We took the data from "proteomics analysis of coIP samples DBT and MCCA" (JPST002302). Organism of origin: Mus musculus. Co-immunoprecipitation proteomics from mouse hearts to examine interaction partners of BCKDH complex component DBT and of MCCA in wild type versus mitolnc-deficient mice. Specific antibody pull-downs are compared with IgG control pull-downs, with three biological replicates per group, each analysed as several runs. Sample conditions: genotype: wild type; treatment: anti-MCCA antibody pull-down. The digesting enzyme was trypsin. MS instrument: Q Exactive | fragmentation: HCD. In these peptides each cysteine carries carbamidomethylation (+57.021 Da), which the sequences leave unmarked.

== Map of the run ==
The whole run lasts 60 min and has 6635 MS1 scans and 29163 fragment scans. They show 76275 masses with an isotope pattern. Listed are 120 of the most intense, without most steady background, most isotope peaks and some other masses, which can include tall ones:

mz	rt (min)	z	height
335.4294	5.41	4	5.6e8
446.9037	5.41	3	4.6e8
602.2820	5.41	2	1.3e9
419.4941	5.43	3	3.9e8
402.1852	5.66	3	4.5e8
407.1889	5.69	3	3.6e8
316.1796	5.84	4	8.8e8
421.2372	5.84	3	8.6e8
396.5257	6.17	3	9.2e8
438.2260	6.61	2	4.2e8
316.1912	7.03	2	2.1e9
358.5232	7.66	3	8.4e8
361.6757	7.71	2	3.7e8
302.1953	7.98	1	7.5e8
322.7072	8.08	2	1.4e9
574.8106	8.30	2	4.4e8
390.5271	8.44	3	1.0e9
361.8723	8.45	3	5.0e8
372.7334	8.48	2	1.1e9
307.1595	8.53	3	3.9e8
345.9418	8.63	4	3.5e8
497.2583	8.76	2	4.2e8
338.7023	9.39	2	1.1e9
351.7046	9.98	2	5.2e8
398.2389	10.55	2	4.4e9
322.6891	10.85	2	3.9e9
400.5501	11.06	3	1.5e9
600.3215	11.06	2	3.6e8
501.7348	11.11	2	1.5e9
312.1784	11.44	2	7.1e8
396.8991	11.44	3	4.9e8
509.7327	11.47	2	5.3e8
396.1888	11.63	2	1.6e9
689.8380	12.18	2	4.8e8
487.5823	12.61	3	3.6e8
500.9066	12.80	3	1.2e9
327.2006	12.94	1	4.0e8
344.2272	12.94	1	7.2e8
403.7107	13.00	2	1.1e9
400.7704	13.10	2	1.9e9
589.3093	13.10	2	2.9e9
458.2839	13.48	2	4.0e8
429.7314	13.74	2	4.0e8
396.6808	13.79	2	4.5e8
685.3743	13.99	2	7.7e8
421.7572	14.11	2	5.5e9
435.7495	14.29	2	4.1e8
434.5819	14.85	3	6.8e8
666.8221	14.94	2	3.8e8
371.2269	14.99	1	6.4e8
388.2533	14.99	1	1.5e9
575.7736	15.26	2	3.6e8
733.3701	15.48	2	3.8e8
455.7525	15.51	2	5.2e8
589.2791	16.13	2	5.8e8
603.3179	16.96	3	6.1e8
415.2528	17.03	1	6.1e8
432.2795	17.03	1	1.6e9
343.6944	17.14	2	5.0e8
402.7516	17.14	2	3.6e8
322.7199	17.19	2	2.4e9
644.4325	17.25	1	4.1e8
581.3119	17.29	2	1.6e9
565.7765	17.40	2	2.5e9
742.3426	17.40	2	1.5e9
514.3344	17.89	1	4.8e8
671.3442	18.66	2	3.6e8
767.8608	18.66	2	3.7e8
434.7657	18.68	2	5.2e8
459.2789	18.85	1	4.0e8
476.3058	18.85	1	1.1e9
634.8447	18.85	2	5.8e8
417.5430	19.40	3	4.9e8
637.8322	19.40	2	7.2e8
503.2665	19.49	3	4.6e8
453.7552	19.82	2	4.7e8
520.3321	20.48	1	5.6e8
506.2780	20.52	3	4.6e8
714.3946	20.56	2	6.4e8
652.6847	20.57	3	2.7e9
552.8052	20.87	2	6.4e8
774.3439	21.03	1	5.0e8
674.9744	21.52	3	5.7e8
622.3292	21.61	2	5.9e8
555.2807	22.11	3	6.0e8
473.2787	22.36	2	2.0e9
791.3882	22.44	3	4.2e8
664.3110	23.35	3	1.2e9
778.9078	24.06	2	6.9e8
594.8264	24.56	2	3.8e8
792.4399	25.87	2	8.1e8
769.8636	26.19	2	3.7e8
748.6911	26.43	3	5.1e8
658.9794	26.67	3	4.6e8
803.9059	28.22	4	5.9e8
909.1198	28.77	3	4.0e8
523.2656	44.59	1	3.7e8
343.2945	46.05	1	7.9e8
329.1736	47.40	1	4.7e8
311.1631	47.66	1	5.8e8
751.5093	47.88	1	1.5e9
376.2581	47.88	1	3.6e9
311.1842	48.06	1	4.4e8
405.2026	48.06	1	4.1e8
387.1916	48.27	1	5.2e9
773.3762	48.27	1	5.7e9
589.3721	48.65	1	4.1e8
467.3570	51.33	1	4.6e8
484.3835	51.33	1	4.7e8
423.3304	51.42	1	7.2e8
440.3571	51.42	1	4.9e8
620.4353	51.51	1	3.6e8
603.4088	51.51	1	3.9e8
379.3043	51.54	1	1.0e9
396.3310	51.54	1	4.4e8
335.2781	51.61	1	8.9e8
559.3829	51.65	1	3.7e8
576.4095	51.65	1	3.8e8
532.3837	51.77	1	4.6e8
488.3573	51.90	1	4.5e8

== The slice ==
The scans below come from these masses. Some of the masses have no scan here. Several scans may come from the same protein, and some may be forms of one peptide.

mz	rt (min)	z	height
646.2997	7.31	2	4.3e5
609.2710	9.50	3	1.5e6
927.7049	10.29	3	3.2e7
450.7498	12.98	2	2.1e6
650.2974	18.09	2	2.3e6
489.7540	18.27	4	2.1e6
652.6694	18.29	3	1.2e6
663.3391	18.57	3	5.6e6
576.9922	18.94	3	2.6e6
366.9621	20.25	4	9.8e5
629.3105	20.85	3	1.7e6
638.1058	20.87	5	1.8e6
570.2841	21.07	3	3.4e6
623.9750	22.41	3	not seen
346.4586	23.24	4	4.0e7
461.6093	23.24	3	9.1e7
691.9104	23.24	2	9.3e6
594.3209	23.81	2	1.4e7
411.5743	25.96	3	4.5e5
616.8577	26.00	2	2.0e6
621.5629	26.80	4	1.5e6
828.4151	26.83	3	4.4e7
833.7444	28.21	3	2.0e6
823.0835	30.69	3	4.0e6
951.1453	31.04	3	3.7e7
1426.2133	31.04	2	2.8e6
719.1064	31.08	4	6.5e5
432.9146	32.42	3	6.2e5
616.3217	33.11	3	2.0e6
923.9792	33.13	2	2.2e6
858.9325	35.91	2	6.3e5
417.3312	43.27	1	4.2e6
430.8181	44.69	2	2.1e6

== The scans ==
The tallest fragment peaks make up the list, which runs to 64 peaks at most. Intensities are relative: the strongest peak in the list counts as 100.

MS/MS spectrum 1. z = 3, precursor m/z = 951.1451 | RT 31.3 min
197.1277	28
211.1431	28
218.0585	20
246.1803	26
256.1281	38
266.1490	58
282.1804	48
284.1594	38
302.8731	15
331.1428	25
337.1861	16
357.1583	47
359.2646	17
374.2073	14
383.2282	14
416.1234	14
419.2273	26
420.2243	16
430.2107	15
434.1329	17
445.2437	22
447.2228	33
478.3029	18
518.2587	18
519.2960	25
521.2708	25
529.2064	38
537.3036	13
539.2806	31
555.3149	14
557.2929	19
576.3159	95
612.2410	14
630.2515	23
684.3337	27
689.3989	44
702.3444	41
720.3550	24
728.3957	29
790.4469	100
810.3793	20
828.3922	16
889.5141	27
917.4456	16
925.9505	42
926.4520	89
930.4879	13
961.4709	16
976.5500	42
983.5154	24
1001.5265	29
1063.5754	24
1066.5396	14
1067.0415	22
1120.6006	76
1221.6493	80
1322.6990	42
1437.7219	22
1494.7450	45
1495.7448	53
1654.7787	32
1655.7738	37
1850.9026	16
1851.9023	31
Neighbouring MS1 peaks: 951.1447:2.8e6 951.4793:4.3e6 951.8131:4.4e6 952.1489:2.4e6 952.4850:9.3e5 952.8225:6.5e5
Fragment matches: 197.1277 -> int(PV) | 211.1431 -> int(PL) | 218.0585 -> int(CG) | 246.1803 -> y2 | 256.1281 -> b3-H2O | 266.1490 -> int(PSV-H2O) | 282.1804 -> int(PLA) | 284.1594 -> int(PSV) | 331.1428 -> int(LGC) | 357.1583 -> int(PVC) | 359.2646 -> y3 | 374.2073 -> int(YPL) | 430.2107 -> int(GCLV) | 434.1329 -> int(CGDT) | 445.2437 -> int(YPLA) | 447.2228 -> int(PSVY) | 478.3029 -> int(PLAPV) | 519.2960 -> y4 | 529.2064 -> int(PVCGD) | 539.2806 -> b6-H2O | 557.2929 -> b6 | 576.3159 -> y5 | 630.2515 -> int(PVCGDT) | 689.3989 -> y6 | 702.3444 -> b7-H2O | 720.3550 -> b7 | 790.4469 -> y7 | 889.5141 -> y8 | 917.4456 -> y18-NH3++ | 925.9505 -> y18++ | 926.4520 -> y18++ isotope | 930.4879 -> b9 | 961.4709 -> y19++ | 976.5500 -> y9 | 983.5154 -> b10-H2O | 1001.5265 -> b10 | 1063.5754 -> y10 | 1066.5396 -> y21++ | 1067.0415 -> y21++ isotope | 1120.6006 -> y11 | 1221.6493 -> y12 | 1322.6990 -> y13 | 1437.7219 -> y14 | 1494.7450 -> y15 | 1495.7448 -> y15 isotope | 1654.7787 -> y16 | 1655.7738 -> y16 isotope | 1850.9026 -> y18 | 1851.9023 -> y18 isotope
Top candidate: TTAPSVYPLAPVCGDTTGSSVTLGCLVK
Reliability: almost certain
Protein: Immunoglobulin heavy constant gamma 2A (Ighg2a, P01865) (or a close relative)

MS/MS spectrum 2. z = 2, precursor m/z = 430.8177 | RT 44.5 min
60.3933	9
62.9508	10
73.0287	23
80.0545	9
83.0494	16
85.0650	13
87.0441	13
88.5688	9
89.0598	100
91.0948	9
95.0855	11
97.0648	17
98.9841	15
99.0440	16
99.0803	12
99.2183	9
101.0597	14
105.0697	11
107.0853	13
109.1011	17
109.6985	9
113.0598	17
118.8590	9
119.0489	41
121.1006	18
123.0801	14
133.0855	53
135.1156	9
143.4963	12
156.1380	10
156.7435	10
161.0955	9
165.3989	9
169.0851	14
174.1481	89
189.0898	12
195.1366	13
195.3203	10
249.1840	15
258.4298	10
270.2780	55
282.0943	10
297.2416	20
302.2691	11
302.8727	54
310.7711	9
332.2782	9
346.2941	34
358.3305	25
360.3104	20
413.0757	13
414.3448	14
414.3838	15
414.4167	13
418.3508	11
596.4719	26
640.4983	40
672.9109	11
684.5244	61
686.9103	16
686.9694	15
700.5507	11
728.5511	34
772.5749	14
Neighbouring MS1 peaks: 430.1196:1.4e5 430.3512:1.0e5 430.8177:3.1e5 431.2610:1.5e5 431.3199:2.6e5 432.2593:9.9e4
Fragment matches: none
Top candidate: no reliable match

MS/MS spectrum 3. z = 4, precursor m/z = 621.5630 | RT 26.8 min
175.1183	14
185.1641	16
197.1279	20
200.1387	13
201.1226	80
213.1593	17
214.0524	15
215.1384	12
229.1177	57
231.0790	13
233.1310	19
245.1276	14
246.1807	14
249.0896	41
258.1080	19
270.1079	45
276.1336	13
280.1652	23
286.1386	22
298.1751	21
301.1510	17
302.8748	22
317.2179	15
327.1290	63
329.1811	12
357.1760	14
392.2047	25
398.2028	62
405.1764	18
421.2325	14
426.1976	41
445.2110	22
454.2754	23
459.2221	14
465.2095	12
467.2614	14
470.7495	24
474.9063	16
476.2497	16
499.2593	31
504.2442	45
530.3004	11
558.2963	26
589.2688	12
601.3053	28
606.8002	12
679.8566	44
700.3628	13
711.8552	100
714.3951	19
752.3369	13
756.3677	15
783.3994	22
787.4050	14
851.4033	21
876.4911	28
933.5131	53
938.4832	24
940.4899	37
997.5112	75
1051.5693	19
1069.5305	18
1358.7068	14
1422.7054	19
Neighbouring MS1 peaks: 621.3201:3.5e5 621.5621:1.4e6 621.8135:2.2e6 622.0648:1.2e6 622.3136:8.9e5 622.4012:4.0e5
Fragment matches: 201.1226 -> a2 | 229.1177 -> b2 | 246.1807 -> y2 | 258.1080 -> int(EGA) | 270.1079 -> int(PGD) | 276.1336 -> int(GAF) | 280.1652 -> int(PVT-H2O) | 286.1386 -> b3 | 298.1751 -> int(PVT) | 317.2179 -> y3 | 327.1290 -> int(PGDG) | 329.1811 -> a4 | 357.1760 -> b4 | 405.1764 -> int(EGAF) | 426.1976 -> int(PGDGV) | 445.2110 -> int(PVTM(+15.99)) | 454.2754 -> y4 | 467.2614 -> y9-CH4SO++ | 470.7495 -> y8++ | 474.9063 -> y14+++ | 476.2497 -> a5 | 499.2593 -> y9++ | 504.2442 -> b5 | 558.2963 -> int(PVTM(+15.99)L) | 679.8566 -> y14-CH4SO++ | 700.3628 -> b7 | 711.8552 -> y14++ | 714.3951 -> y6 | 783.3994 -> b8-H2O | 876.4911 -> y8-CH4SO | 933.5131 -> y9-CH4SO | 940.4899 -> y8 | 997.5112 -> y9 | 1358.7068 -> y14-CH4SO | 1422.7054 -> y14
Top candidate: VEGAFPVTM(+15.99)LPGDGVGPELM(+15.99)HAVK
Reliability: almost certain
Protein: Isocitrate dehydrogenase [NAD] subunit, mitochondrial (Idh3b, Q91VA7)

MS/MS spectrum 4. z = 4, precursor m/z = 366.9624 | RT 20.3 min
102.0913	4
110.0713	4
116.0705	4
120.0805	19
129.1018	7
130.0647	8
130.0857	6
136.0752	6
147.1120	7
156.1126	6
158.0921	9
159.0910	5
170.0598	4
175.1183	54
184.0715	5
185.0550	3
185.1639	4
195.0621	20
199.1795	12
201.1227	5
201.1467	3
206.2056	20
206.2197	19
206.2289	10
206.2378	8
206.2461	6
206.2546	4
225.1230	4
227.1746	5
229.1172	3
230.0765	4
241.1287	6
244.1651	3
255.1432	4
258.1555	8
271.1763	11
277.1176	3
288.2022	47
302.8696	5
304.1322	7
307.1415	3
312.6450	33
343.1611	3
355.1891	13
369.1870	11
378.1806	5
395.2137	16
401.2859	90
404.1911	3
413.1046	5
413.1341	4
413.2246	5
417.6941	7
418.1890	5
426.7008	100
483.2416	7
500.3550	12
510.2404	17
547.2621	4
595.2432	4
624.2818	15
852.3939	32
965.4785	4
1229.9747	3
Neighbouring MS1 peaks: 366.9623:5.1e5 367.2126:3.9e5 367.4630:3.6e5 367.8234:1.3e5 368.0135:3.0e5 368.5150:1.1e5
Fragment matches: 110.0713 -> imm(H) | 158.0921 -> y1-NH3 | 175.1183 -> y1 | 199.1795 -> int(II-CO) | 201.1227 -> int(LD-CO) | 201.1467 -> y3++ | 227.1746 -> int(II) | 229.1172 -> int(LD) | 230.0765 -> int(N(+0.98)N) | 241.1287 -> b2-NH3 | 258.1555 -> b2 | 271.1763 -> y2-NH3 | 288.2022 -> y2 | 304.1322 -> b5-NH3++ | 312.6450 -> b5++ | 343.1611 -> int(N(+0.98)NL) | 369.1870 -> b6++ | 395.2137 -> b3 | 401.2859 -> y3 | 417.6941 -> b7-H2O++ | 418.1890 -> b7-NH3++ | 426.7008 -> b7++ | 483.2416 -> b8++ | 500.3550 -> y4 | 510.2404 -> b4 | 624.2818 -> b5 | 852.3939 -> b7 | 965.4785 -> b8
Top candidate: TRHN(+0.98)NLDLVIIR
Reliability: highly likely
Other possibilities: TRHNN(+0.98)LDLVIIR, less likely
Protein: Isocitrate dehydrogenase [NAD] subunit, mitochondrial (Idh3b, Q91VA7)

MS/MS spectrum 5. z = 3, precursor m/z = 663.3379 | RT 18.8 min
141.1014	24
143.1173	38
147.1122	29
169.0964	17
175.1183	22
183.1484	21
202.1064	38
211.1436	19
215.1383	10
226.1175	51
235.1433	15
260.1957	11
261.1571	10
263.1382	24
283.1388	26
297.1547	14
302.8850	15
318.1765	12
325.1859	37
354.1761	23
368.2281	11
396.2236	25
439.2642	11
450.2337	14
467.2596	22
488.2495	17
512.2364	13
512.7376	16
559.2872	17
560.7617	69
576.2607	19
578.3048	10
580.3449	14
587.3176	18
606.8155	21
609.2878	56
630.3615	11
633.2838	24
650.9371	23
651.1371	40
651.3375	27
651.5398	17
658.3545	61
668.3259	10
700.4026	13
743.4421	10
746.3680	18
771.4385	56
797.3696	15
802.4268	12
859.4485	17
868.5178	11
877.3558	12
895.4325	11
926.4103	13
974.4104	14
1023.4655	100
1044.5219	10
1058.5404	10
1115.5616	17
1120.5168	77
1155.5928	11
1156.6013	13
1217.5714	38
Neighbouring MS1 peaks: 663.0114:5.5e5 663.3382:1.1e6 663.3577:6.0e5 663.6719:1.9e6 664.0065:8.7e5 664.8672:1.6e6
Fragment matches: 141.1014 -> a2 | 147.1122 -> y1 | 169.0964 -> b2 | 183.1484 -> int(LP-CO) | 211.1436 -> int(LP) | 226.1175 -> int(PQ) | 235.1433 -> int(VY-CO) | 263.1382 -> int(VY) | 297.1547 -> b3 | 325.1859 -> int(PQV) | 368.2281 -> a4 | 396.2236 -> b4 | 488.2495 -> int(PQVY) | 512.2364 -> y8++ | 512.7376 -> y8++ isotope | 559.2872 -> b5 | 560.7617 -> y9++ | 587.3176 -> int(PQVYV) | 609.2878 -> y10++ | 630.3615 -> a6 | 658.3545 -> b6 | 668.3259 -> y5 | 700.4026 -> int(PQVYVL) | 743.4421 -> a7 | 771.4385 -> b7 | 797.3696 -> y6 | 926.4103 -> y7 | 1023.4655 -> y8 | 1120.5168 -> y9 | 1217.5714 -> y10
Top candidate: APQVYVLPPPEEEM(+31.99)TKK
Reliability: more likely than not
Protein: Immunoglobulin heavy constant gamma 2A (Ighg2a, P01865) (or a close relative), if the peptide is right

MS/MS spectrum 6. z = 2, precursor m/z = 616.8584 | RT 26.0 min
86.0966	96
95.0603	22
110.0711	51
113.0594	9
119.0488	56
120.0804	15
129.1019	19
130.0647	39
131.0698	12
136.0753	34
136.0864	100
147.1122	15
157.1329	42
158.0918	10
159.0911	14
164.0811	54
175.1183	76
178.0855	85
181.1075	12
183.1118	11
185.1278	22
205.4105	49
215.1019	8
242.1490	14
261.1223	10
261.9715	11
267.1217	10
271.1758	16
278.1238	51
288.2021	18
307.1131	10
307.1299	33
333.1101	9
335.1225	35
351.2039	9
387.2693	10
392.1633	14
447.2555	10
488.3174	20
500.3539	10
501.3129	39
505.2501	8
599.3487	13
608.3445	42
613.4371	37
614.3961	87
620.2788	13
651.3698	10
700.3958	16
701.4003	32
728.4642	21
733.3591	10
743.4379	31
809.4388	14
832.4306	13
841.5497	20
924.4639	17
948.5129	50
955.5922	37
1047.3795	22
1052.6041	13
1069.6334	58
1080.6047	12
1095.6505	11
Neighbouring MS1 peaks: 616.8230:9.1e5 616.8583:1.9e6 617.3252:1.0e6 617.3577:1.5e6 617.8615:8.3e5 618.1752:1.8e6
Compared with scan 4, the neutral mass is about 232.12 Da lighter. Shared peaks include that scan's y1, y2 and y4. Shifted by that mass: scan 4's b4 to 278.1238 (b2 here), b5 to 392.1633 (b3 here), b7 to 620.2788 (b5 here), b8 to 733.3591 (b6 here).
Fragment matches: 86.0966 -> imm(L/I) | 110.0711 -> imm(H) | 136.0864 -> a1 | 158.0918 -> y1-NH3 | 164.0811 -> b1 | 175.1183 -> y1 | 271.1758 -> y2-NH3 | 278.1238 -> b2 | 288.2021 -> y2 | 392.1633 -> b3 | 500.3539 -> y4 | 505.2501 -> b4 | 608.3445 -> parent-NH3++ | 613.4371 -> y5 | 620.2788 -> b5 | 728.4642 -> y6 | 733.3591 -> b6 | 832.4306 -> b7 | 841.5497 -> y7 | 955.5922 -> y8 | 1052.6041 -> y9-NH3 | 1069.6334 -> y9
Top candidate: (+26.02)-HNNLDLVIIR
Reliability: highly likely
Protein: Isocitrate dehydrogenase [NAD] subunit, mitochondrial (Idh3b, Q91VA7)

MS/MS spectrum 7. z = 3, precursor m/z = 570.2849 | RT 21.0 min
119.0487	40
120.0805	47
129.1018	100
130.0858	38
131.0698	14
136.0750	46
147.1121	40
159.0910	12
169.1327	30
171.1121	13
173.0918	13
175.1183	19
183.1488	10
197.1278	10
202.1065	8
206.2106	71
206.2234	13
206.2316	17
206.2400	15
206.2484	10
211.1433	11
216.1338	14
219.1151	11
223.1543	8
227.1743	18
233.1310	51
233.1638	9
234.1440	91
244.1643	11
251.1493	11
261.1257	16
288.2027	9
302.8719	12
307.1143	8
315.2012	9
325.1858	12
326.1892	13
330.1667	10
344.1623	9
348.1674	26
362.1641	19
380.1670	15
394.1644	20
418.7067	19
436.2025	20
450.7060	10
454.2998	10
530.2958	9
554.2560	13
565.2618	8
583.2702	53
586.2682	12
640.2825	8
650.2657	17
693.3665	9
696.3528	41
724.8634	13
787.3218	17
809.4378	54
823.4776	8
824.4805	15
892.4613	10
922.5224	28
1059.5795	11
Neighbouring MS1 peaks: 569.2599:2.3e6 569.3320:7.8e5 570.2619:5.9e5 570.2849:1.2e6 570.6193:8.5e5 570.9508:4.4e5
Fragment matches: 120.0805 -> imm(F) | 129.1018 -> y1-H2O | 130.0858 -> y1-NH3 | 147.1121 -> y1 | 197.1278 -> b2-CH4SO | 216.1338 -> y2-H2O | 223.1543 -> int(HI-CO) | 227.1743 -> int(IL) | 233.1310 -> a2 | 234.1440 -> y2 | 251.1493 -> int(HI) | 261.1257 -> b2 | 344.1623 -> b3-CH4SO | 380.1670 -> a3 | 394.1644 -> b6++ | 436.2025 -> y4 | 450.7060 -> b7++ | 530.2958 -> y9++ | 565.2618 -> y5-H2O | 583.2702 -> y5 | 650.2657 -> b5 | 696.3528 -> y6 | 724.8634 -> y12++ | 787.3218 -> b6 | 809.4378 -> y7 | 922.5224 -> y8 | 1059.5795 -> y9
Top candidate: M(+15.99)LM(+15.99)NQHILIFSDSK
Reliability: almost certain
Protein: [Pyruvate dehydrogenase (acetyl-transferring)] kinase isozyme 4, mitochondrial (Pdk4, O70571)

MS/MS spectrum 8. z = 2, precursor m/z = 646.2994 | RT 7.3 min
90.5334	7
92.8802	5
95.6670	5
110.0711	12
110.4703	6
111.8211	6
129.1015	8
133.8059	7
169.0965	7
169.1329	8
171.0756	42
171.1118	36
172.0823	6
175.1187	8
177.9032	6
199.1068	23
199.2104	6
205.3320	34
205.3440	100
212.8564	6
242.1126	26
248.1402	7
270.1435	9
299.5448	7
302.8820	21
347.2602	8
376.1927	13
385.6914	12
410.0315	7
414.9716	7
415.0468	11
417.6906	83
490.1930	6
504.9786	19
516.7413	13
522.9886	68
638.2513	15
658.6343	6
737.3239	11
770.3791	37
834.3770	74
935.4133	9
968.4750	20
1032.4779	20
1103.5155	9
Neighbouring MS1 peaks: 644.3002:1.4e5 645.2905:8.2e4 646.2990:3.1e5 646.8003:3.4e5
Fragment matches: 171.0756 -> b2-H2O | 175.1187 -> y1 | 242.1126 -> b3-H2O | 270.1435 -> int(TAP) | 376.1927 -> y3 | 385.6914 -> y7-CH4SO++ | 417.6906 -> y7++ | 516.7413 -> y9++ | 638.2513 -> y5 | 737.3239 -> y6 | 770.3791 -> y7-CH4SO | 834.3770 -> y7 | 935.4133 -> y8 | 968.4750 -> y9-CH4SO | 1032.4779 -> y9 | 1103.5155 -> y10
Top candidate: STAPTPVM(+15.99)DNSR
Reliability: almost certain
Protein: [Pyruvate dehydrogenase (acetyl-transferring)] kinase isozyme 4, mitochondrial (Pdk4, O70571)

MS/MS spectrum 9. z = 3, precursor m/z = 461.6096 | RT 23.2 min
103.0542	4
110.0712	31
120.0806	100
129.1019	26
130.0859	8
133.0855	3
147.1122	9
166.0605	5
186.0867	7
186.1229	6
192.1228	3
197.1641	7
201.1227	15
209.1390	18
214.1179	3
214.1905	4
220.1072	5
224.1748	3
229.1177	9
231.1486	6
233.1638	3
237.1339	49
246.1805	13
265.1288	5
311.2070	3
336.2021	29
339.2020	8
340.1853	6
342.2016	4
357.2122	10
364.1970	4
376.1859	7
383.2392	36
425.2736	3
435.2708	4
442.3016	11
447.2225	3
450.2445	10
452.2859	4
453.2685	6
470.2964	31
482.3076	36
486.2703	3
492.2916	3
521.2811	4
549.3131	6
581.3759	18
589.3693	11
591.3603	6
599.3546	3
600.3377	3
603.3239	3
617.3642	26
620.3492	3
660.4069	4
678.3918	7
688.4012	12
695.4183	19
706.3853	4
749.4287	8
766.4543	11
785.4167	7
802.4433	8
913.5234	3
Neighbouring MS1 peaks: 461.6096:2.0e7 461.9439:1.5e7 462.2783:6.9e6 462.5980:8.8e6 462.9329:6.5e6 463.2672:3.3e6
Fragment matches: 110.0712 -> imm(H) | 120.0806 -> imm(F) | 129.1019 -> y1-H2O | 130.0859 -> y1-NH3 | 147.1122 -> y1 | 186.0867 -> int(AN) | 186.1229 -> int(NV-CO) | 192.1228 -> y3++ | 201.1227 -> int(LD-CO) | 209.1390 -> int(VH-CO) | 214.1179 -> int(NV) | 214.1905 -> a2 | 224.1748 -> b2-H2O | 229.1177 -> int(LD) | 237.1339 -> int(VH) | 246.1805 -> y2 | 336.2021 -> int(VVH) | 339.2020 -> b3-H2O | 340.1853 -> b3-NH3 | 342.2016 -> int(LDL) | 357.2122 -> b3 | 376.1859 -> int(DLF) | 383.2392 -> y3 | 435.2708 -> int(VVHV) | 442.3016 -> a4 | 447.2225 -> int(DLFA) | 450.2445 -> int(NVVH) | 452.2859 -> b4-H2O | 453.2685 -> b4-NH3 | 470.2964 -> b4 | 482.3076 -> y4 | 581.3759 -> y5 | 589.3693 -> a5 | 599.3546 -> b5-H2O | 600.3377 -> b5-NH3 | 617.3642 -> b5 | 660.4069 -> a6 | 678.3918 -> y6-NH3 | 688.4012 -> b6 | 695.4183 -> y6 | 749.4287 -> y7-NH3 | 766.4543 -> y7 | 785.4167 -> b7-NH3 | 802.4433 -> b7 | 913.5234 -> y8
Top candidate: KLDLFANVVHVK
Reliability: almost certain
Protein: Isocitrate dehydrogenase [NAD] subunit, mitochondrial (Idh3b, Q91VA7)

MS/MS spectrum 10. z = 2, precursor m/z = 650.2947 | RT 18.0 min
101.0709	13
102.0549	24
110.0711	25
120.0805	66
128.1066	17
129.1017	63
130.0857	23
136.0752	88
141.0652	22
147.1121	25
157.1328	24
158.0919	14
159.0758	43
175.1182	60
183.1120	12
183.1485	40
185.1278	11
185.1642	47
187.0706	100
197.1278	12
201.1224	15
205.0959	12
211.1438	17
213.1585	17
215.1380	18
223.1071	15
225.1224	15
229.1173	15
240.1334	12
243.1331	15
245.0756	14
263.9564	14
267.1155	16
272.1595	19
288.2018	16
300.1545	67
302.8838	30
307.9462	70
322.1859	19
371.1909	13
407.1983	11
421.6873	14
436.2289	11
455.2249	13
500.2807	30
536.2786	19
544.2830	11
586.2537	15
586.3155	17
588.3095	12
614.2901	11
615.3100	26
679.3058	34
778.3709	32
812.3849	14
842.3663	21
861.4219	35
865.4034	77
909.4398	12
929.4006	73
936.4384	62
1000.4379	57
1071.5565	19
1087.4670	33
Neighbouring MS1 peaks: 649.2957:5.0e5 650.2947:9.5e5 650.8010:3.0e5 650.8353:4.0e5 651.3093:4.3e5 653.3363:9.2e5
Fragment matches: 102.0549 -> imm(E) | 136.0752 -> imm(Y) | 158.0919 -> y1-NH3 | 159.0758 -> a2 | 175.1182 -> y1 | 187.0706 -> b2 | 272.1595 -> a3 | 288.2018 -> y2 | 300.1545 -> b3 | 371.1909 -> b4 | 421.6873 -> y6++ | 500.2807 -> y4-CH4SO | 615.3100 -> y5-CH4SO | 679.3058 -> y5 | 778.3709 -> y6-CH4SO | 842.3663 -> y6 | 865.4034 -> y7-CH4SO | 929.4006 -> y7 | 936.4384 -> y8-CH4SO | 1000.4379 -> y8
Top candidate: GELASYDM(+15.99)Q(+0.98)LR
Reliability: almost certain
Protein: Isocitrate dehydrogenase [NAD] subunit, mitochondrial (Idh3b, Q91VA7)

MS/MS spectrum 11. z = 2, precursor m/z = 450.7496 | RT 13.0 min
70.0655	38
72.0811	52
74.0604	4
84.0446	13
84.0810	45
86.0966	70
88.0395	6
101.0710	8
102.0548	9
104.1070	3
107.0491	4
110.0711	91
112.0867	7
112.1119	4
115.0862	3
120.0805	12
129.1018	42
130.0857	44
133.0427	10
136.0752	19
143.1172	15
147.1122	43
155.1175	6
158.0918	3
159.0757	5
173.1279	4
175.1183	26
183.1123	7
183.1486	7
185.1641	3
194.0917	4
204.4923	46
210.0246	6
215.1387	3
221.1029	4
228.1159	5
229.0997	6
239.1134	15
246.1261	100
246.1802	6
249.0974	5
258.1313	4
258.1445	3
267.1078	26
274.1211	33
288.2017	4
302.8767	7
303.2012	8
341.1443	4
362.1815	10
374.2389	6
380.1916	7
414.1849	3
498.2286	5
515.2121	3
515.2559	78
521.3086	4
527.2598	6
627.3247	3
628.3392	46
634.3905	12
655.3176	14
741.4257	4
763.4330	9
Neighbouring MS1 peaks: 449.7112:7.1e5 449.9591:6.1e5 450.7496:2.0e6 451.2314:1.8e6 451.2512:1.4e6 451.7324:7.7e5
Fragment matches: 72.0811 -> imm(V) | 84.0446 -> imm(E-H2O) | 84.0810 -> imm(K-NH3) | 86.0966 -> imm(L/I) | 102.0548 -> imm(E) | 110.0711 -> imm(H) | 120.0805 -> imm(F) | 129.1018 -> y1-H2O | 130.0857 -> y1-NH3 | 147.1122 -> y1 | 239.1134 -> a2 | 246.1802 -> y2 | 249.0974 -> b2-H2O | 267.1078 -> b2 | 303.2012 -> y3 | 362.1815 -> b3-H2O | 374.2389 -> y4 | 380.1916 -> b3 | 521.3086 -> y5 | 527.2598 -> b4 | 627.3247 -> a6 | 634.3905 -> y6 | 655.3176 -> b6 | 763.4330 -> y7
Top candidate: HELFAGVK
Reliability: almost certain
Protein: Phenylalanine--tRNA ligase, mitochondrial (Fars2, Q99M01)

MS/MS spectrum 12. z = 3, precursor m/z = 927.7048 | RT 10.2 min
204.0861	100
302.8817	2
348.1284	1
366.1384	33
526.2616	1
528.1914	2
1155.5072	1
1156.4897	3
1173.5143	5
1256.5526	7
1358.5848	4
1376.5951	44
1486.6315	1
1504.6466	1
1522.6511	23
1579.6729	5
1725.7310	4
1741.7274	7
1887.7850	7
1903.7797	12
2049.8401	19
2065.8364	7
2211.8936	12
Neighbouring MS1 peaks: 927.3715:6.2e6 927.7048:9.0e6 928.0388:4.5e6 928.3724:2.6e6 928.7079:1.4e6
Fragment matches: none
Top candidate: unidentified

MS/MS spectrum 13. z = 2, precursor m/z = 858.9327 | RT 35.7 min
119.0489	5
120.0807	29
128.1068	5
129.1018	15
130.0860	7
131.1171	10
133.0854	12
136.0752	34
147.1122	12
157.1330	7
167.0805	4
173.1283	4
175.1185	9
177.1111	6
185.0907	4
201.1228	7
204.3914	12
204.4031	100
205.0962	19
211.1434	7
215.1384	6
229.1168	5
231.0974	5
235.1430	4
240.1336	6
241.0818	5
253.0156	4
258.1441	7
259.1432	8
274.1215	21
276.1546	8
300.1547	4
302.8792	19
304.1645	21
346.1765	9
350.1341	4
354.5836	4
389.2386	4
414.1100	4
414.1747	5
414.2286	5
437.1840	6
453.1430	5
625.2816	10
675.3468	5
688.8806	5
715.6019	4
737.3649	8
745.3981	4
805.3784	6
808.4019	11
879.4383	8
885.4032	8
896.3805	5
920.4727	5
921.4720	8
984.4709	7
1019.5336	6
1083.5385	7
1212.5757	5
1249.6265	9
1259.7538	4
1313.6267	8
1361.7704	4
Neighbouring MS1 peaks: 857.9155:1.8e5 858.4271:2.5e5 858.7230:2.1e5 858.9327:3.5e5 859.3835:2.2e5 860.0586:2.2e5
Fragment matches: none
Top candidate: unidentified

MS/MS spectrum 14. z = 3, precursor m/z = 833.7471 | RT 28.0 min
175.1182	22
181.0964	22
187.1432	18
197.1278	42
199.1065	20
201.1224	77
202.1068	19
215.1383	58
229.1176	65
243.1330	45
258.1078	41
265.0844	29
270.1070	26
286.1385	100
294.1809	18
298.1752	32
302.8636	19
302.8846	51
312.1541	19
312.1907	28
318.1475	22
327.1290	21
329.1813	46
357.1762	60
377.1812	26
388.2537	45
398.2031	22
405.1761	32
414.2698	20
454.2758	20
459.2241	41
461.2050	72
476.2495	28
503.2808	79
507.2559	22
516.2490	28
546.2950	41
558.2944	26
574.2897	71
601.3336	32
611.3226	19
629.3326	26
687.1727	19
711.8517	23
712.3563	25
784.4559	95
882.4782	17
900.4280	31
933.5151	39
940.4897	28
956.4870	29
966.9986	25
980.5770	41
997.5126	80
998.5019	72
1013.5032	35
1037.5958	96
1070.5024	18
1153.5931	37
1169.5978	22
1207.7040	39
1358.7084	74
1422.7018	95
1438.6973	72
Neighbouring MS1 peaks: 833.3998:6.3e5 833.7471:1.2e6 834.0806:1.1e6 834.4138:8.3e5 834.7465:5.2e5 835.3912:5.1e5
Fragment matches: 201.1224 -> a2 | 229.1176 -> b2 | 258.1078 -> int(EGA) | 270.1070 -> int(PGD) | 286.1385 -> b3 | 298.1752 -> int(PVT) | 327.1290 -> int(PGDG) | 329.1813 -> a4 | 357.1762 -> b4 | 405.1761 -> int(EGAF) | 454.2758 -> y4 | 461.2050 -> int(PVTM(+31.99)) | 574.2897 -> int(PVTM(+31.99)L) | 711.8517 -> y14++ | 712.3563 -> y14++ isotope | 900.4280 -> y17++ | 933.5151 -> y9-CH4SO | 940.4897 -> y8 | 997.5126 -> y9 | 998.5019 -> y19++ | 1153.5931 -> y11 | 1358.7084 -> y14-CH4SO | 1422.7018 -> y14
Top candidate: VEGAFPVTM(+31.99)LPGDGVGPELM(+15.99)HAVK
Reliability: less likely
Protein: Isocitrate dehydrogenase [NAD] subunit, mitochondrial (Idh3b, Q91VA7), if the peptide is right

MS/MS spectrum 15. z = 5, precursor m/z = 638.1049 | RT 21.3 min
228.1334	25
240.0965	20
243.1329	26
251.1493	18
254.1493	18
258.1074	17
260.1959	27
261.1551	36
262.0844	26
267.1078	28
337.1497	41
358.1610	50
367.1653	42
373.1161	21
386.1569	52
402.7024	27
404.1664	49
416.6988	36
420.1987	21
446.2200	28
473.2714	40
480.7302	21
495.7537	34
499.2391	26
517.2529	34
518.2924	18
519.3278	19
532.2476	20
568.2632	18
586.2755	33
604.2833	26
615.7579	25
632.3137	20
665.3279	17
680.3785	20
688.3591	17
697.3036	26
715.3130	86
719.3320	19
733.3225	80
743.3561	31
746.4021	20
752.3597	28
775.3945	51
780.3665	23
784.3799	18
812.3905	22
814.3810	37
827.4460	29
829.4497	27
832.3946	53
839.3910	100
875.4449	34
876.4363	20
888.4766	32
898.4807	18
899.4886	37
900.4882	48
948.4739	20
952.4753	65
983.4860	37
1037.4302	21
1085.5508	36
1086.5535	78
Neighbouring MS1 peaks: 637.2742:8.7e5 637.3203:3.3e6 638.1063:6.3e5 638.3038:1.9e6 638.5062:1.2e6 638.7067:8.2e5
Fragment matches: 228.1334 -> int(VQ) | 240.0965 -> int(EQ-H2O) | 243.1329 -> int(LE) | 251.1493 -> int(HL) | 258.1074 -> int(EQ) | 261.1551 -> y2 | 262.0844 -> int(NM(+15.99)) | 267.1078 -> b2 | 358.1610 -> b6-H2O++ | 367.1653 -> b6++ | 386.1569 -> b3-H2O | 404.1664 -> b3 | 416.6988 -> b7++ | 420.1987 -> y7++ | 480.7302 -> b8++ | 499.2391 -> b4-H2O | 517.2529 -> b4 | 518.2924 -> y4 | 586.2755 -> b5-H2O | 604.2833 -> b5 | 632.3137 -> y16+++ | 665.3279 -> y5 | 688.3591 -> y6-CH4SO | 715.3130 -> b6-H2O | 733.3225 -> b6 | 752.3597 -> y6 | 775.3945 -> y7-CH4SO | 812.3905 -> b21+++ | 814.3810 -> b7-H2O | 832.3946 -> b7 | 839.3910 -> y7 | 888.4766 -> y8-CH4SO | 952.4753 -> y8 | 983.4860 -> y17++
Top candidate: EHHLSEVQNM(+15.99)ASEEKLEQVLSSM(+15.99)KENK
Reliability: almost certain
Protein: Isocitrate dehydrogenase [NAD] subunit, mitochondrial (Idh3b, Q91VA7)

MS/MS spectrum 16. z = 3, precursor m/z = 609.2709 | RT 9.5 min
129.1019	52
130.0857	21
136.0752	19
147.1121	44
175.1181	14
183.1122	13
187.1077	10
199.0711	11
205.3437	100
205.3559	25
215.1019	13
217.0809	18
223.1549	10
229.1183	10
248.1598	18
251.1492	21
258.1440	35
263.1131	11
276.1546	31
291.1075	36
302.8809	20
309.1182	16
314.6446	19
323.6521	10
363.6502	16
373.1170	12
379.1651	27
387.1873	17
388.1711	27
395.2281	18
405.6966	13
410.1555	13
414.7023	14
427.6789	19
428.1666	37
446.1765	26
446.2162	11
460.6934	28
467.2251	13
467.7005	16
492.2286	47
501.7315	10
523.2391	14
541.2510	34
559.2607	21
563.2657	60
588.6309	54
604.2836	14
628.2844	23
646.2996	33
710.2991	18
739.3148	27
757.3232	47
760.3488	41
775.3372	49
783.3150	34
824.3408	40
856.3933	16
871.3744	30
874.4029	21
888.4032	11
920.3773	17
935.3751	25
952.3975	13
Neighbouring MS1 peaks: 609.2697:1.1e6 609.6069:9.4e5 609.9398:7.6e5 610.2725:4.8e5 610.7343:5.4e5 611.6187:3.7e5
Fragment matches: 129.1019 -> y1-H2O | 130.0857 -> y1-NH3 | 147.1121 -> y1 | 199.0711 -> int(SE-H2O) | 217.0809 -> int(SE) | 223.1549 -> int(HL-CO) | 229.1183 -> int(EV) | 251.1492 -> int(HL) | 258.1440 -> y2-H2O | 276.1546 -> y2 | 291.1075 -> b2-H2O | 309.1182 -> b2 | 314.6446 -> b5-H2O++ | 323.6521 -> b5++ | 379.1651 -> b6-H2O++ | 387.1873 -> y3-H2O | 388.1711 -> b6++ | 428.1666 -> b3-H2O | 446.1765 -> b3 | 467.2251 -> int(HLSE) | 467.7005 -> y8-H2O++ | 492.2286 -> y4 | 501.7315 -> b8++ | 541.2510 -> b4-H2O | 559.2607 -> b4 | 563.2657 -> y5 | 628.2844 -> b5-H2O | 646.2996 -> y6-CH4SO | 710.2991 -> y6 | 757.3232 -> b6-H2O | 760.3488 -> y7-CH4SO | 775.3372 -> b6 | 824.3408 -> y7 | 856.3933 -> b7-H2O | 874.4029 -> b7 | 888.4032 -> y8-CH4SO | 935.3751 -> y8-NH3 | 952.3975 -> y8
Top candidate: (+42.01)-EHHLSEVQNM(+15.99)ASEEK
Reliability: highly likely
Protein: Isocitrate dehydrogenase [NAD] subunit, mitochondrial (Idh3b, Q91VA7)

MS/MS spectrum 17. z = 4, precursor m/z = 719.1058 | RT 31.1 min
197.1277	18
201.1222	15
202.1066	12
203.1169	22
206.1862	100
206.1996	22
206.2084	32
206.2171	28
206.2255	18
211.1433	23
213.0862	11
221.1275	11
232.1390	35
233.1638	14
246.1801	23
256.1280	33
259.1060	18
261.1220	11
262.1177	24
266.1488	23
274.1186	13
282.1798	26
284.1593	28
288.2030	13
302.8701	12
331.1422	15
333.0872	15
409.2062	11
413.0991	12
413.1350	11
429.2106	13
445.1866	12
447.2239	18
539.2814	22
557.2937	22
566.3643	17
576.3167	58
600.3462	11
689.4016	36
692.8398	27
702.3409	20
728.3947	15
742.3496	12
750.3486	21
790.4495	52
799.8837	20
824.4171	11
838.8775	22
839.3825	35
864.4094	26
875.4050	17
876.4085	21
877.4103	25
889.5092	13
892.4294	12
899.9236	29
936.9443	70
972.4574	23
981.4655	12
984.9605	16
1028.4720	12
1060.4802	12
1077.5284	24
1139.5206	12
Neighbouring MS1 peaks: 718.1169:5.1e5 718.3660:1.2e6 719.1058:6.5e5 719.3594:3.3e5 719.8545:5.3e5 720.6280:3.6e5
Fragment matches: 246.1801 -> y2 | 256.1280 -> b3-H2O | 266.1488 -> int(PSV-H2O) | 282.1798 -> int(PLA) | 284.1593 -> int(PSV) | 331.1422 -> int(LGC) | 447.2239 -> int(PSVY) | 539.2814 -> b6-H2O | 557.2937 -> b6 | 576.3167 -> y5 | 689.4016 -> y6 | 702.3409 -> b7-H2O | 750.3486 -> y15-NH3++ | 790.4495 -> y7 | 838.8775 -> y16++ | 839.3825 -> y16++ isotope | 889.5092 -> y8 | 936.9443 -> y18++ | 972.4574 -> y19++ | 1077.5284 -> y21++
Top candidate: TTAPSVYPLAPVCGDTTGSSVTLGCLVK plus a sodium ion in place of a proton (+21.982 Da), site not determined
Reliability: about even
Protein: Immunoglobulin heavy constant gamma 2A (Ighg2a, P01865) (or a close relative), if the peptide is right

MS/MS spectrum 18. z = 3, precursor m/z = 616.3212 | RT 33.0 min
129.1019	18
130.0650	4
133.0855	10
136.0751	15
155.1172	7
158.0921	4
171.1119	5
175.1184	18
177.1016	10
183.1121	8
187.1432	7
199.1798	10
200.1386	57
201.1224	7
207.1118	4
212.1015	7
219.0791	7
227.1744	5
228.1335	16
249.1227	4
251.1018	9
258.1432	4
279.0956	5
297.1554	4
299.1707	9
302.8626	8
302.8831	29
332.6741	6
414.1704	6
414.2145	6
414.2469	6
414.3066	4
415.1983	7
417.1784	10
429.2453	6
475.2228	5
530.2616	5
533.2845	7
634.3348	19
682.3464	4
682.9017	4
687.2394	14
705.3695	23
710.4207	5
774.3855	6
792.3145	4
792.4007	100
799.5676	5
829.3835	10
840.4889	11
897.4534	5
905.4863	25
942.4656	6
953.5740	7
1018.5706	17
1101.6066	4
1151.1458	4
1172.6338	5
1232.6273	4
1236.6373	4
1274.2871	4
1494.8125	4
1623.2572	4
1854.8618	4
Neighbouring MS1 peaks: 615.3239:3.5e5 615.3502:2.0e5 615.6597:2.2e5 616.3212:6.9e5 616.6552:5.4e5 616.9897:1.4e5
Fragment matches: 158.0921 -> y1-NH3 | 175.1184 -> y1 | 183.1121 -> int(LS-H2O) | 199.1798 -> int(LL-CO) | 200.1386 -> a2 | 201.1224 -> int(LS) | 212.1015 -> int(NP) | 219.0791 -> int(AM(+15.99)) | 227.1744 -> int(LL) | 228.1335 -> b2 | 299.1707 -> b3 | 417.1784 -> int(PTAM(+15.99)) | 530.2616 -> int(PTAM(+15.99)L) | 533.2845 -> y4 | 634.3348 -> y5 | 682.3464 -> b7 | 705.3695 -> y6 | 774.3855 -> y7-H2O | 792.4007 -> y7 | 829.3835 -> b8 | 905.4863 -> y8 | 942.4656 -> b9 | 1018.5706 -> y9 | 1101.6066 -> y10-CH4SO | 1172.6338 -> y11-CH4SO | 1236.6373 -> y11
Top candidate: NIANPTAM(+15.99)LLSATNMLR
Reliability: almost certain
Protein: Isocitrate dehydrogenase [NAD] subunit, mitochondrial (Idh3b, Q91VA7)

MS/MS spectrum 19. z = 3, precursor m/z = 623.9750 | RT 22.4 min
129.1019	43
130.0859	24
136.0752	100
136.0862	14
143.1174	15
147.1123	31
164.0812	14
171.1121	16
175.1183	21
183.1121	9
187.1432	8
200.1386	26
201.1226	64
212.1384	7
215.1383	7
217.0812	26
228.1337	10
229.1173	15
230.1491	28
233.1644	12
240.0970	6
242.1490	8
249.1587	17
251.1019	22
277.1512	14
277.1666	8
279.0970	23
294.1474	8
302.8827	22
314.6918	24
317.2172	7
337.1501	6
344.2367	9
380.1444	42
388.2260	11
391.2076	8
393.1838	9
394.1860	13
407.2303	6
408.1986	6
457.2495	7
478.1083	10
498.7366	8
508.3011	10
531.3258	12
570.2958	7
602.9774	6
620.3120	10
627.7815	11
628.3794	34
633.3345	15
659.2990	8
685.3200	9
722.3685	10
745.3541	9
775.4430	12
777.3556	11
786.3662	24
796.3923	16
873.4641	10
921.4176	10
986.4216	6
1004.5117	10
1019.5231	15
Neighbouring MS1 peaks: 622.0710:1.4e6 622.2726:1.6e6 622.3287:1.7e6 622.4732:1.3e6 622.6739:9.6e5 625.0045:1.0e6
Fragment matches: 129.1019 -> y1-H2O | 130.0859 -> y1-NH3 | 136.0752 -> imm(Y) | 136.0862 -> a1 | 147.1123 -> y1 | 164.0812 -> b1 | 277.1666 -> b2 | 317.2172 -> y3 | 391.2076 -> b3 | 627.7815 -> b10++ | 633.3345 -> b5 | 777.3556 -> b13++ | 796.3923 -> b6 | 873.4641 -> y9-CH4SO
Top candidate: (+26.02)-HLNLEYHSSM(+15.99)IADAVK
Reliability: highly likely
Protein: Isocitrate dehydrogenase [NAD] subunit, mitochondrial (Idh3b, Q91VA7)

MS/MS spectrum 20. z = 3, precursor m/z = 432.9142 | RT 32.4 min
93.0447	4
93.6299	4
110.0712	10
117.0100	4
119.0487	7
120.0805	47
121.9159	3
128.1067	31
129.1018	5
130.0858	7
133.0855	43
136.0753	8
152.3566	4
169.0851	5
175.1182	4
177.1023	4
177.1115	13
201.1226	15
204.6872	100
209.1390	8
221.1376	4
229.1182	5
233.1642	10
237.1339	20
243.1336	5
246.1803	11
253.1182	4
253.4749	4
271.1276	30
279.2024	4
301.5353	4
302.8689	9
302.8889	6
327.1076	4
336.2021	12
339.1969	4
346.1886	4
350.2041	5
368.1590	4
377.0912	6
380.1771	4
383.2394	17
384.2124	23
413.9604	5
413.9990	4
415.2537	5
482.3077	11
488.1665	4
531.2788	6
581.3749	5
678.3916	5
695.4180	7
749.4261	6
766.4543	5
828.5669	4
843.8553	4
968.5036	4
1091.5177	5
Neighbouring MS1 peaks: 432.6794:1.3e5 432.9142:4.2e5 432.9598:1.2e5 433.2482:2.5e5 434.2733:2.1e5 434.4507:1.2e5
Against scan 9, the neutral mass is about 86.09 Da lighter. Recurring here: scan 9's y2, y3, y4, y5, y6 and y7. Moved by the same mass: that scan's b3 to 271.1276 (b2 here), b4 to 384.2124 (b3 here), b5 to 531.2788 (b4 here).
Fragment matches: 110.0712 -> imm(H) | 120.0805 -> imm(F) | 128.1067 -> a1 | 129.1018 -> y1-H2O | 130.0858 -> y1-NH3 | 243.1336 -> a2 | 246.1803 -> y2 | 253.1182 -> b2-H2O | 271.1276 -> b2 | 336.2021 -> int(VVH) | 383.2394 -> y3 | 384.2124 -> b3 | 482.3077 -> y4 | 531.2788 -> b4 | 581.3749 -> y5 | 678.3916 -> y6-NH3 | 695.4180 -> y6 | 749.4261 -> y7-NH3 | 766.4543 -> y7
Top candidate: (+42.01)-LDLFANVVHVK
Reliability: highly likely
Protein: Isocitrate dehydrogenase [NAD] subunit, mitochondrial (Idh3b, Q91VA7)

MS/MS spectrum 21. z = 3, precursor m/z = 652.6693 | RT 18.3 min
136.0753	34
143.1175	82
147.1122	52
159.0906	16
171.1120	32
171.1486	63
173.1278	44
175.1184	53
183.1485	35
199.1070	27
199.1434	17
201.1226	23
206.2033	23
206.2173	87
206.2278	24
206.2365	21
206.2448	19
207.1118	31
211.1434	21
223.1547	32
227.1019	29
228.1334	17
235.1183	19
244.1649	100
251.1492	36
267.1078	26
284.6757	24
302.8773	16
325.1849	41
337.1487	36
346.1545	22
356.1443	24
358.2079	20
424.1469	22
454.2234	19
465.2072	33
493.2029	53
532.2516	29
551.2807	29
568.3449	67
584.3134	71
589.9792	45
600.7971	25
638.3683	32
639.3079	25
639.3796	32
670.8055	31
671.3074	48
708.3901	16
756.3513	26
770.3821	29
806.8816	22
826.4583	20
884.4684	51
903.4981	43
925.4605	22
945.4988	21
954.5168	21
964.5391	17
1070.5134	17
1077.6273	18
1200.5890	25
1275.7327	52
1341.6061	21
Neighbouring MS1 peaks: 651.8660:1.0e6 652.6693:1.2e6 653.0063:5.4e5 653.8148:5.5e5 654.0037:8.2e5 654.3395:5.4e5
Fragment matches: 136.0753 -> imm(Y) | 147.1122 -> y1 | 223.1547 -> a2 | 251.1492 -> b2 | 454.2234 -> b7++ | 532.2516 -> b9-H2O++ | 756.3513 -> b13++ | 770.3821 -> b6 | 945.4988 -> y9-NH3
Top candidate: HLNLEYHSSMIADAVKK
Reliability: highly likely
Protein: Isocitrate dehydrogenase [NAD] subunit, mitochondrial (Idh3b, Q91VA7)

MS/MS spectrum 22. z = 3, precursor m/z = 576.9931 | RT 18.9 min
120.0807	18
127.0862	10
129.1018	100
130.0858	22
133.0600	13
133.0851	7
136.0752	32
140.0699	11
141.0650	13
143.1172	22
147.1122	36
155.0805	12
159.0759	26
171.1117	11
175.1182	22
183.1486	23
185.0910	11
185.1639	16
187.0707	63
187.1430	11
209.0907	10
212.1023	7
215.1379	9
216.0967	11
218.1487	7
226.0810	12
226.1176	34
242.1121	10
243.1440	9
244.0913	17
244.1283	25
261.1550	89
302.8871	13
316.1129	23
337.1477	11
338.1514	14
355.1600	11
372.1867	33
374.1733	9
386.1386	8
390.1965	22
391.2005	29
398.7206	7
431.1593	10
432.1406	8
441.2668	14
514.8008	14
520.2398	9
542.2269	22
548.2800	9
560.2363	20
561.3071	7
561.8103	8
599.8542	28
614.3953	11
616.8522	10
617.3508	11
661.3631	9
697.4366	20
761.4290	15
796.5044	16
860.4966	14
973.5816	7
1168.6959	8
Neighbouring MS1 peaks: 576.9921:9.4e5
Fragment matches: 129.1018 -> y1-H2O | 130.0858 -> y1-NH3 | 147.1122 -> y1 | 212.1023 -> b2-H2O | 614.3953 -> y5 | 616.8522 -> y11++ | 617.3508 -> y11++ isotope | 697.4366 -> y6-CH4SO | 761.4290 -> y6 | 796.5044 -> y7-CH4SO | 860.4966 -> y7 | 973.5816 -> y8 | 1168.6959 -> y11-CH4SO
Top candidate: QTGPISATLVM(+15.99)TRPIK
Reliability: highly likely
Protein: Fibulin-5 (Fbln5, Q9WVH9)

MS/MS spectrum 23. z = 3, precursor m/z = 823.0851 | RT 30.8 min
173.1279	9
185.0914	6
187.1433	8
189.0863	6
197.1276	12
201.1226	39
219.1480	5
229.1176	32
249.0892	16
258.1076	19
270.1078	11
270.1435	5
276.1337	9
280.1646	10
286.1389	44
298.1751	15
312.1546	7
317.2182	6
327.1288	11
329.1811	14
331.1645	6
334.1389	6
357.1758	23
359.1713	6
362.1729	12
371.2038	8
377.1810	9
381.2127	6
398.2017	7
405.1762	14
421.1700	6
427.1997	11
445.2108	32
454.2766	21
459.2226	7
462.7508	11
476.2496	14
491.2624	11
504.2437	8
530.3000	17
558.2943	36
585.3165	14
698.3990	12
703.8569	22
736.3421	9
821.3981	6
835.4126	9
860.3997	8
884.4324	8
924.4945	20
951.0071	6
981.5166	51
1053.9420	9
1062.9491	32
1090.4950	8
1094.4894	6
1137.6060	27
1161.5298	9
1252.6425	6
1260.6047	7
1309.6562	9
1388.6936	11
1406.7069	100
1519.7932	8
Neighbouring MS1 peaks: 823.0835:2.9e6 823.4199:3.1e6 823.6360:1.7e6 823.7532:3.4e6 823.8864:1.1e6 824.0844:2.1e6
Against scan 3, the neutral mass is about 15.99 Da lighter. The peaks in common include scan 3's b2, b3, b4, b5, y3 and y4. Moved by the same mass, divided by the ion's charge: that scan's y6 to 698.3990, y8 to 924.4945, y8++ to 462.7508, y9 to 981.5166, y9++ to 491.2624.
Fragment matches: 197.1276 -> int(PV) | 201.1226 -> a2 | 229.1176 -> b2 | 249.0892 -> int(TM(+15.99)) | 258.1076 -> int(EGA) | 270.1078 -> int(PGD) | 276.1337 -> int(GAF) | 280.1646 -> int(PVT-H2O) | 286.1389 -> b3 | 298.1751 -> int(PVT) | 317.2182 -> y3 | 327.1288 -> int(PGDG) | 329.1811 -> a4 | 357.1758 -> b4 | 362.1729 -> int(TM(+15.99)L) | 405.1762 -> int(EGAF) | 445.2108 -> int(PVTM(+15.99)) | 454.2766 -> y4 | 459.2226 -> int(TM(+15.99)LP) | 462.7508 -> y8++ | 476.2496 -> a5 | 491.2624 -> y9++ | 504.2437 -> b5 | 558.2943 -> int(PVTM(+15.99)L) | 585.3165 -> y5 | 698.3990 -> y6 | 703.8569 -> y14++ | 884.4324 -> y17++ | 924.4945 -> y8 | 981.5166 -> y9 | 1137.6060 -> y11 | 1252.6425 -> y12 | 1309.6562 -> y13 | 1388.6936 -> y14-H2O | 1406.7069 -> y14 | 1519.7932 -> y15
Top candidate: VEGAFPVTM(+15.99)LPGDGVGPELMHAVK
Reliability: almost certain
Protein: Isocitrate dehydrogenase [NAD] subunit, mitochondrial (Idh3b, Q91VA7)

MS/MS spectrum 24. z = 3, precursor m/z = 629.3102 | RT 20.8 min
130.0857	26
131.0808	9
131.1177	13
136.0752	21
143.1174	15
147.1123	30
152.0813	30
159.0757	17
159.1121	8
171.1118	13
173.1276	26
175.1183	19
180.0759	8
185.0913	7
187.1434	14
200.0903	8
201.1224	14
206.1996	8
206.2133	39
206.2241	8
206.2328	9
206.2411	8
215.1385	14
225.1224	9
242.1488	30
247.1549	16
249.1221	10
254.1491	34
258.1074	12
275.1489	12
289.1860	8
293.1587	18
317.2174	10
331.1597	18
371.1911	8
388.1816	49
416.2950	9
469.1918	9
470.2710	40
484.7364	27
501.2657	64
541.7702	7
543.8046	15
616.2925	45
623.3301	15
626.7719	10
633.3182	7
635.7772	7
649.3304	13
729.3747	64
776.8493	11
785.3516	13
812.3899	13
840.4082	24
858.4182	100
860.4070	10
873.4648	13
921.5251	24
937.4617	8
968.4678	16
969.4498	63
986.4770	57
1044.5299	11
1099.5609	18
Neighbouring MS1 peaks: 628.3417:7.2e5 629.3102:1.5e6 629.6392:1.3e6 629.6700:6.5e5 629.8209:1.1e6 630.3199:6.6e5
Relative to scan 19, this peptide measures about 16.01 Da heavier. Recurring here: that scan's y1 and y3. Moved by the same mass, divided by the ion's charge: that scan's b5 to 649.3304, b6 to 812.3899, b10++ to 635.7772, b13++ to 785.3516.
Fragment matches: 130.0857 -> y1-NH3 | 136.0752 -> imm(Y) | 147.1123 -> y1 | 152.0813 -> a1 | 159.1121 -> y3++ | 180.0759 -> b1 | 275.1489 -> b2-H2O | 293.1587 -> b2 | 317.2174 -> y3 | 626.7719 -> b10-H2O++ | 635.7772 -> b10++ | 649.3304 -> b5 | 785.3516 -> b13++ | 812.3899 -> b6 | 873.4648 -> y9-CH4SO | 937.4617 -> y9
Top candidate: (+42.01)-HLNLEYHSSM(+15.99)IADAVK
Reliability: more likely than not
Protein: Isocitrate dehydrogenase [NAD] subunit, mitochondrial (Idh3b, Q91VA7), if the peptide is right

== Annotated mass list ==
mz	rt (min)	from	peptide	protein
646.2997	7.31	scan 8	STAPTPVM(+15.99)DNSR	Pdk4
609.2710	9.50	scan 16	(+42.01)-EHHLSEVQNM(+15.99)ASEEK	Idh3b
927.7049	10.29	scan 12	unlabelled	-
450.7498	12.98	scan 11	HELFAGVK	Fars2
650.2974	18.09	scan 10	GELASYDM(+15.99)Q(+0.98)LR	Idh3b
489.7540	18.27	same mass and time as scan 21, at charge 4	HLNLEYHSSMIADAVKK	Idh3b
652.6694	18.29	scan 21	HLNLEYHSSMIADAVKK	Idh3b
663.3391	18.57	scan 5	APQVYVLPPPEEEM(+31.99)TKK (uncertain)	Ighg2a (or a close relative), if the peptide is right
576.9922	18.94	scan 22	QTGPISATLVM(+15.99)TRPIK	Fbln5
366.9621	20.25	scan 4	TRHN(+0.98)NLDLVIIR (site uncertain)	Idh3b
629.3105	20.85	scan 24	(+42.01)-HLNLEYHSSM(+15.99)IADAVK (uncertain)	Idh3b, if the peptide is right
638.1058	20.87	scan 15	EHHLSEVQNM(+15.99)ASEEKLEQVLSSM(+15.99)KENK	Idh3b
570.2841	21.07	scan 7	M(+15.99)LM(+15.99)NQHILIFSDSK	Pdk4
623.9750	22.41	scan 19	(+26.02)-HLNLEYHSSM(+15.99)IADAVK	Idh3b
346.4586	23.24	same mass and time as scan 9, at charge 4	KLDLFANVVHVK	Idh3b
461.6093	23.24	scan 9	KLDLFANVVHVK	Idh3b
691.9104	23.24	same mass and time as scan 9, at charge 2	KLDLFANVVHVK	Idh3b
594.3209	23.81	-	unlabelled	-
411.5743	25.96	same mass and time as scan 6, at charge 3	(+26.02)-HNNLDLVIIR	Idh3b
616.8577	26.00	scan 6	(+26.02)-HNNLDLVIIR	Idh3b
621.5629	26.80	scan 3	VEGAFPVTM(+15.99)LPGDGVGPELM(+15.99)HAVK	Idh3b
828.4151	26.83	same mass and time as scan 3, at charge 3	VEGAFPVTM(+15.99)LPGDGVGPELM(+15.99)HAVK	Idh3b
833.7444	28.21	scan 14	VEGAFPVTM(+31.99)LPGDGVGPELM(+15.99)HAVK (only a guess)	Idh3b, if the peptide is right
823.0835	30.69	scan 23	VEGAFPVTM(+15.99)LPGDGVGPELMHAVK	Idh3b
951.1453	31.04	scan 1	TTAPSVYPLAPVCGDTTGSSVTLGCLVK	Ighg2a (or a close relative)
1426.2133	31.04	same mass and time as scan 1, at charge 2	TTAPSVYPLAPVCGDTTGSSVTLGCLVK	Ighg2a (or a close relative)
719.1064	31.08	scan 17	TTAPSVYPLAPVCGDTTGSSVTLGCLVK and a sodium ion in place of a proton (+21.982 Da), position not fixed by the fragments (only a guess)	Ighg2a (or a close relative), if the peptide is right
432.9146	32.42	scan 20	(+42.01)-LDLFANVVHVK	Idh3b
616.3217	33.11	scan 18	NIANPTAM(+15.99)LLSATNMLR	Idh3b
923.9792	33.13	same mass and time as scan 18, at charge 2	NIANPTAM(+15.99)LLSATNMLR	Idh3b
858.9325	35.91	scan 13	unlabelled	-
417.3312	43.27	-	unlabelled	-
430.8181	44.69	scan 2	unlabelled	-

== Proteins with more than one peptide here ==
- Scans 3, 4, 6, 9, 10, 15, 16, 18, 19, 20, 21 and 23: 11 peptides of Isocitrate dehydrogenase [NAD] subunit, mitochondrial (Idh3b, Q91VA7). These scans cover residues 44-67, 81-107, 122-132, 134-145, 152-163 and 317-350 of its 384 residues. Scans 14 and 24 may belong here too.
- Scans 7 and 8: 2 peptides of [Pyruvate dehydrogenase (acetyl-transferring)] kinase isozyme 4, mitochondrial (Pdk4, O70571). These scans cover residues 171-184 and 312-323 of its 412 residues.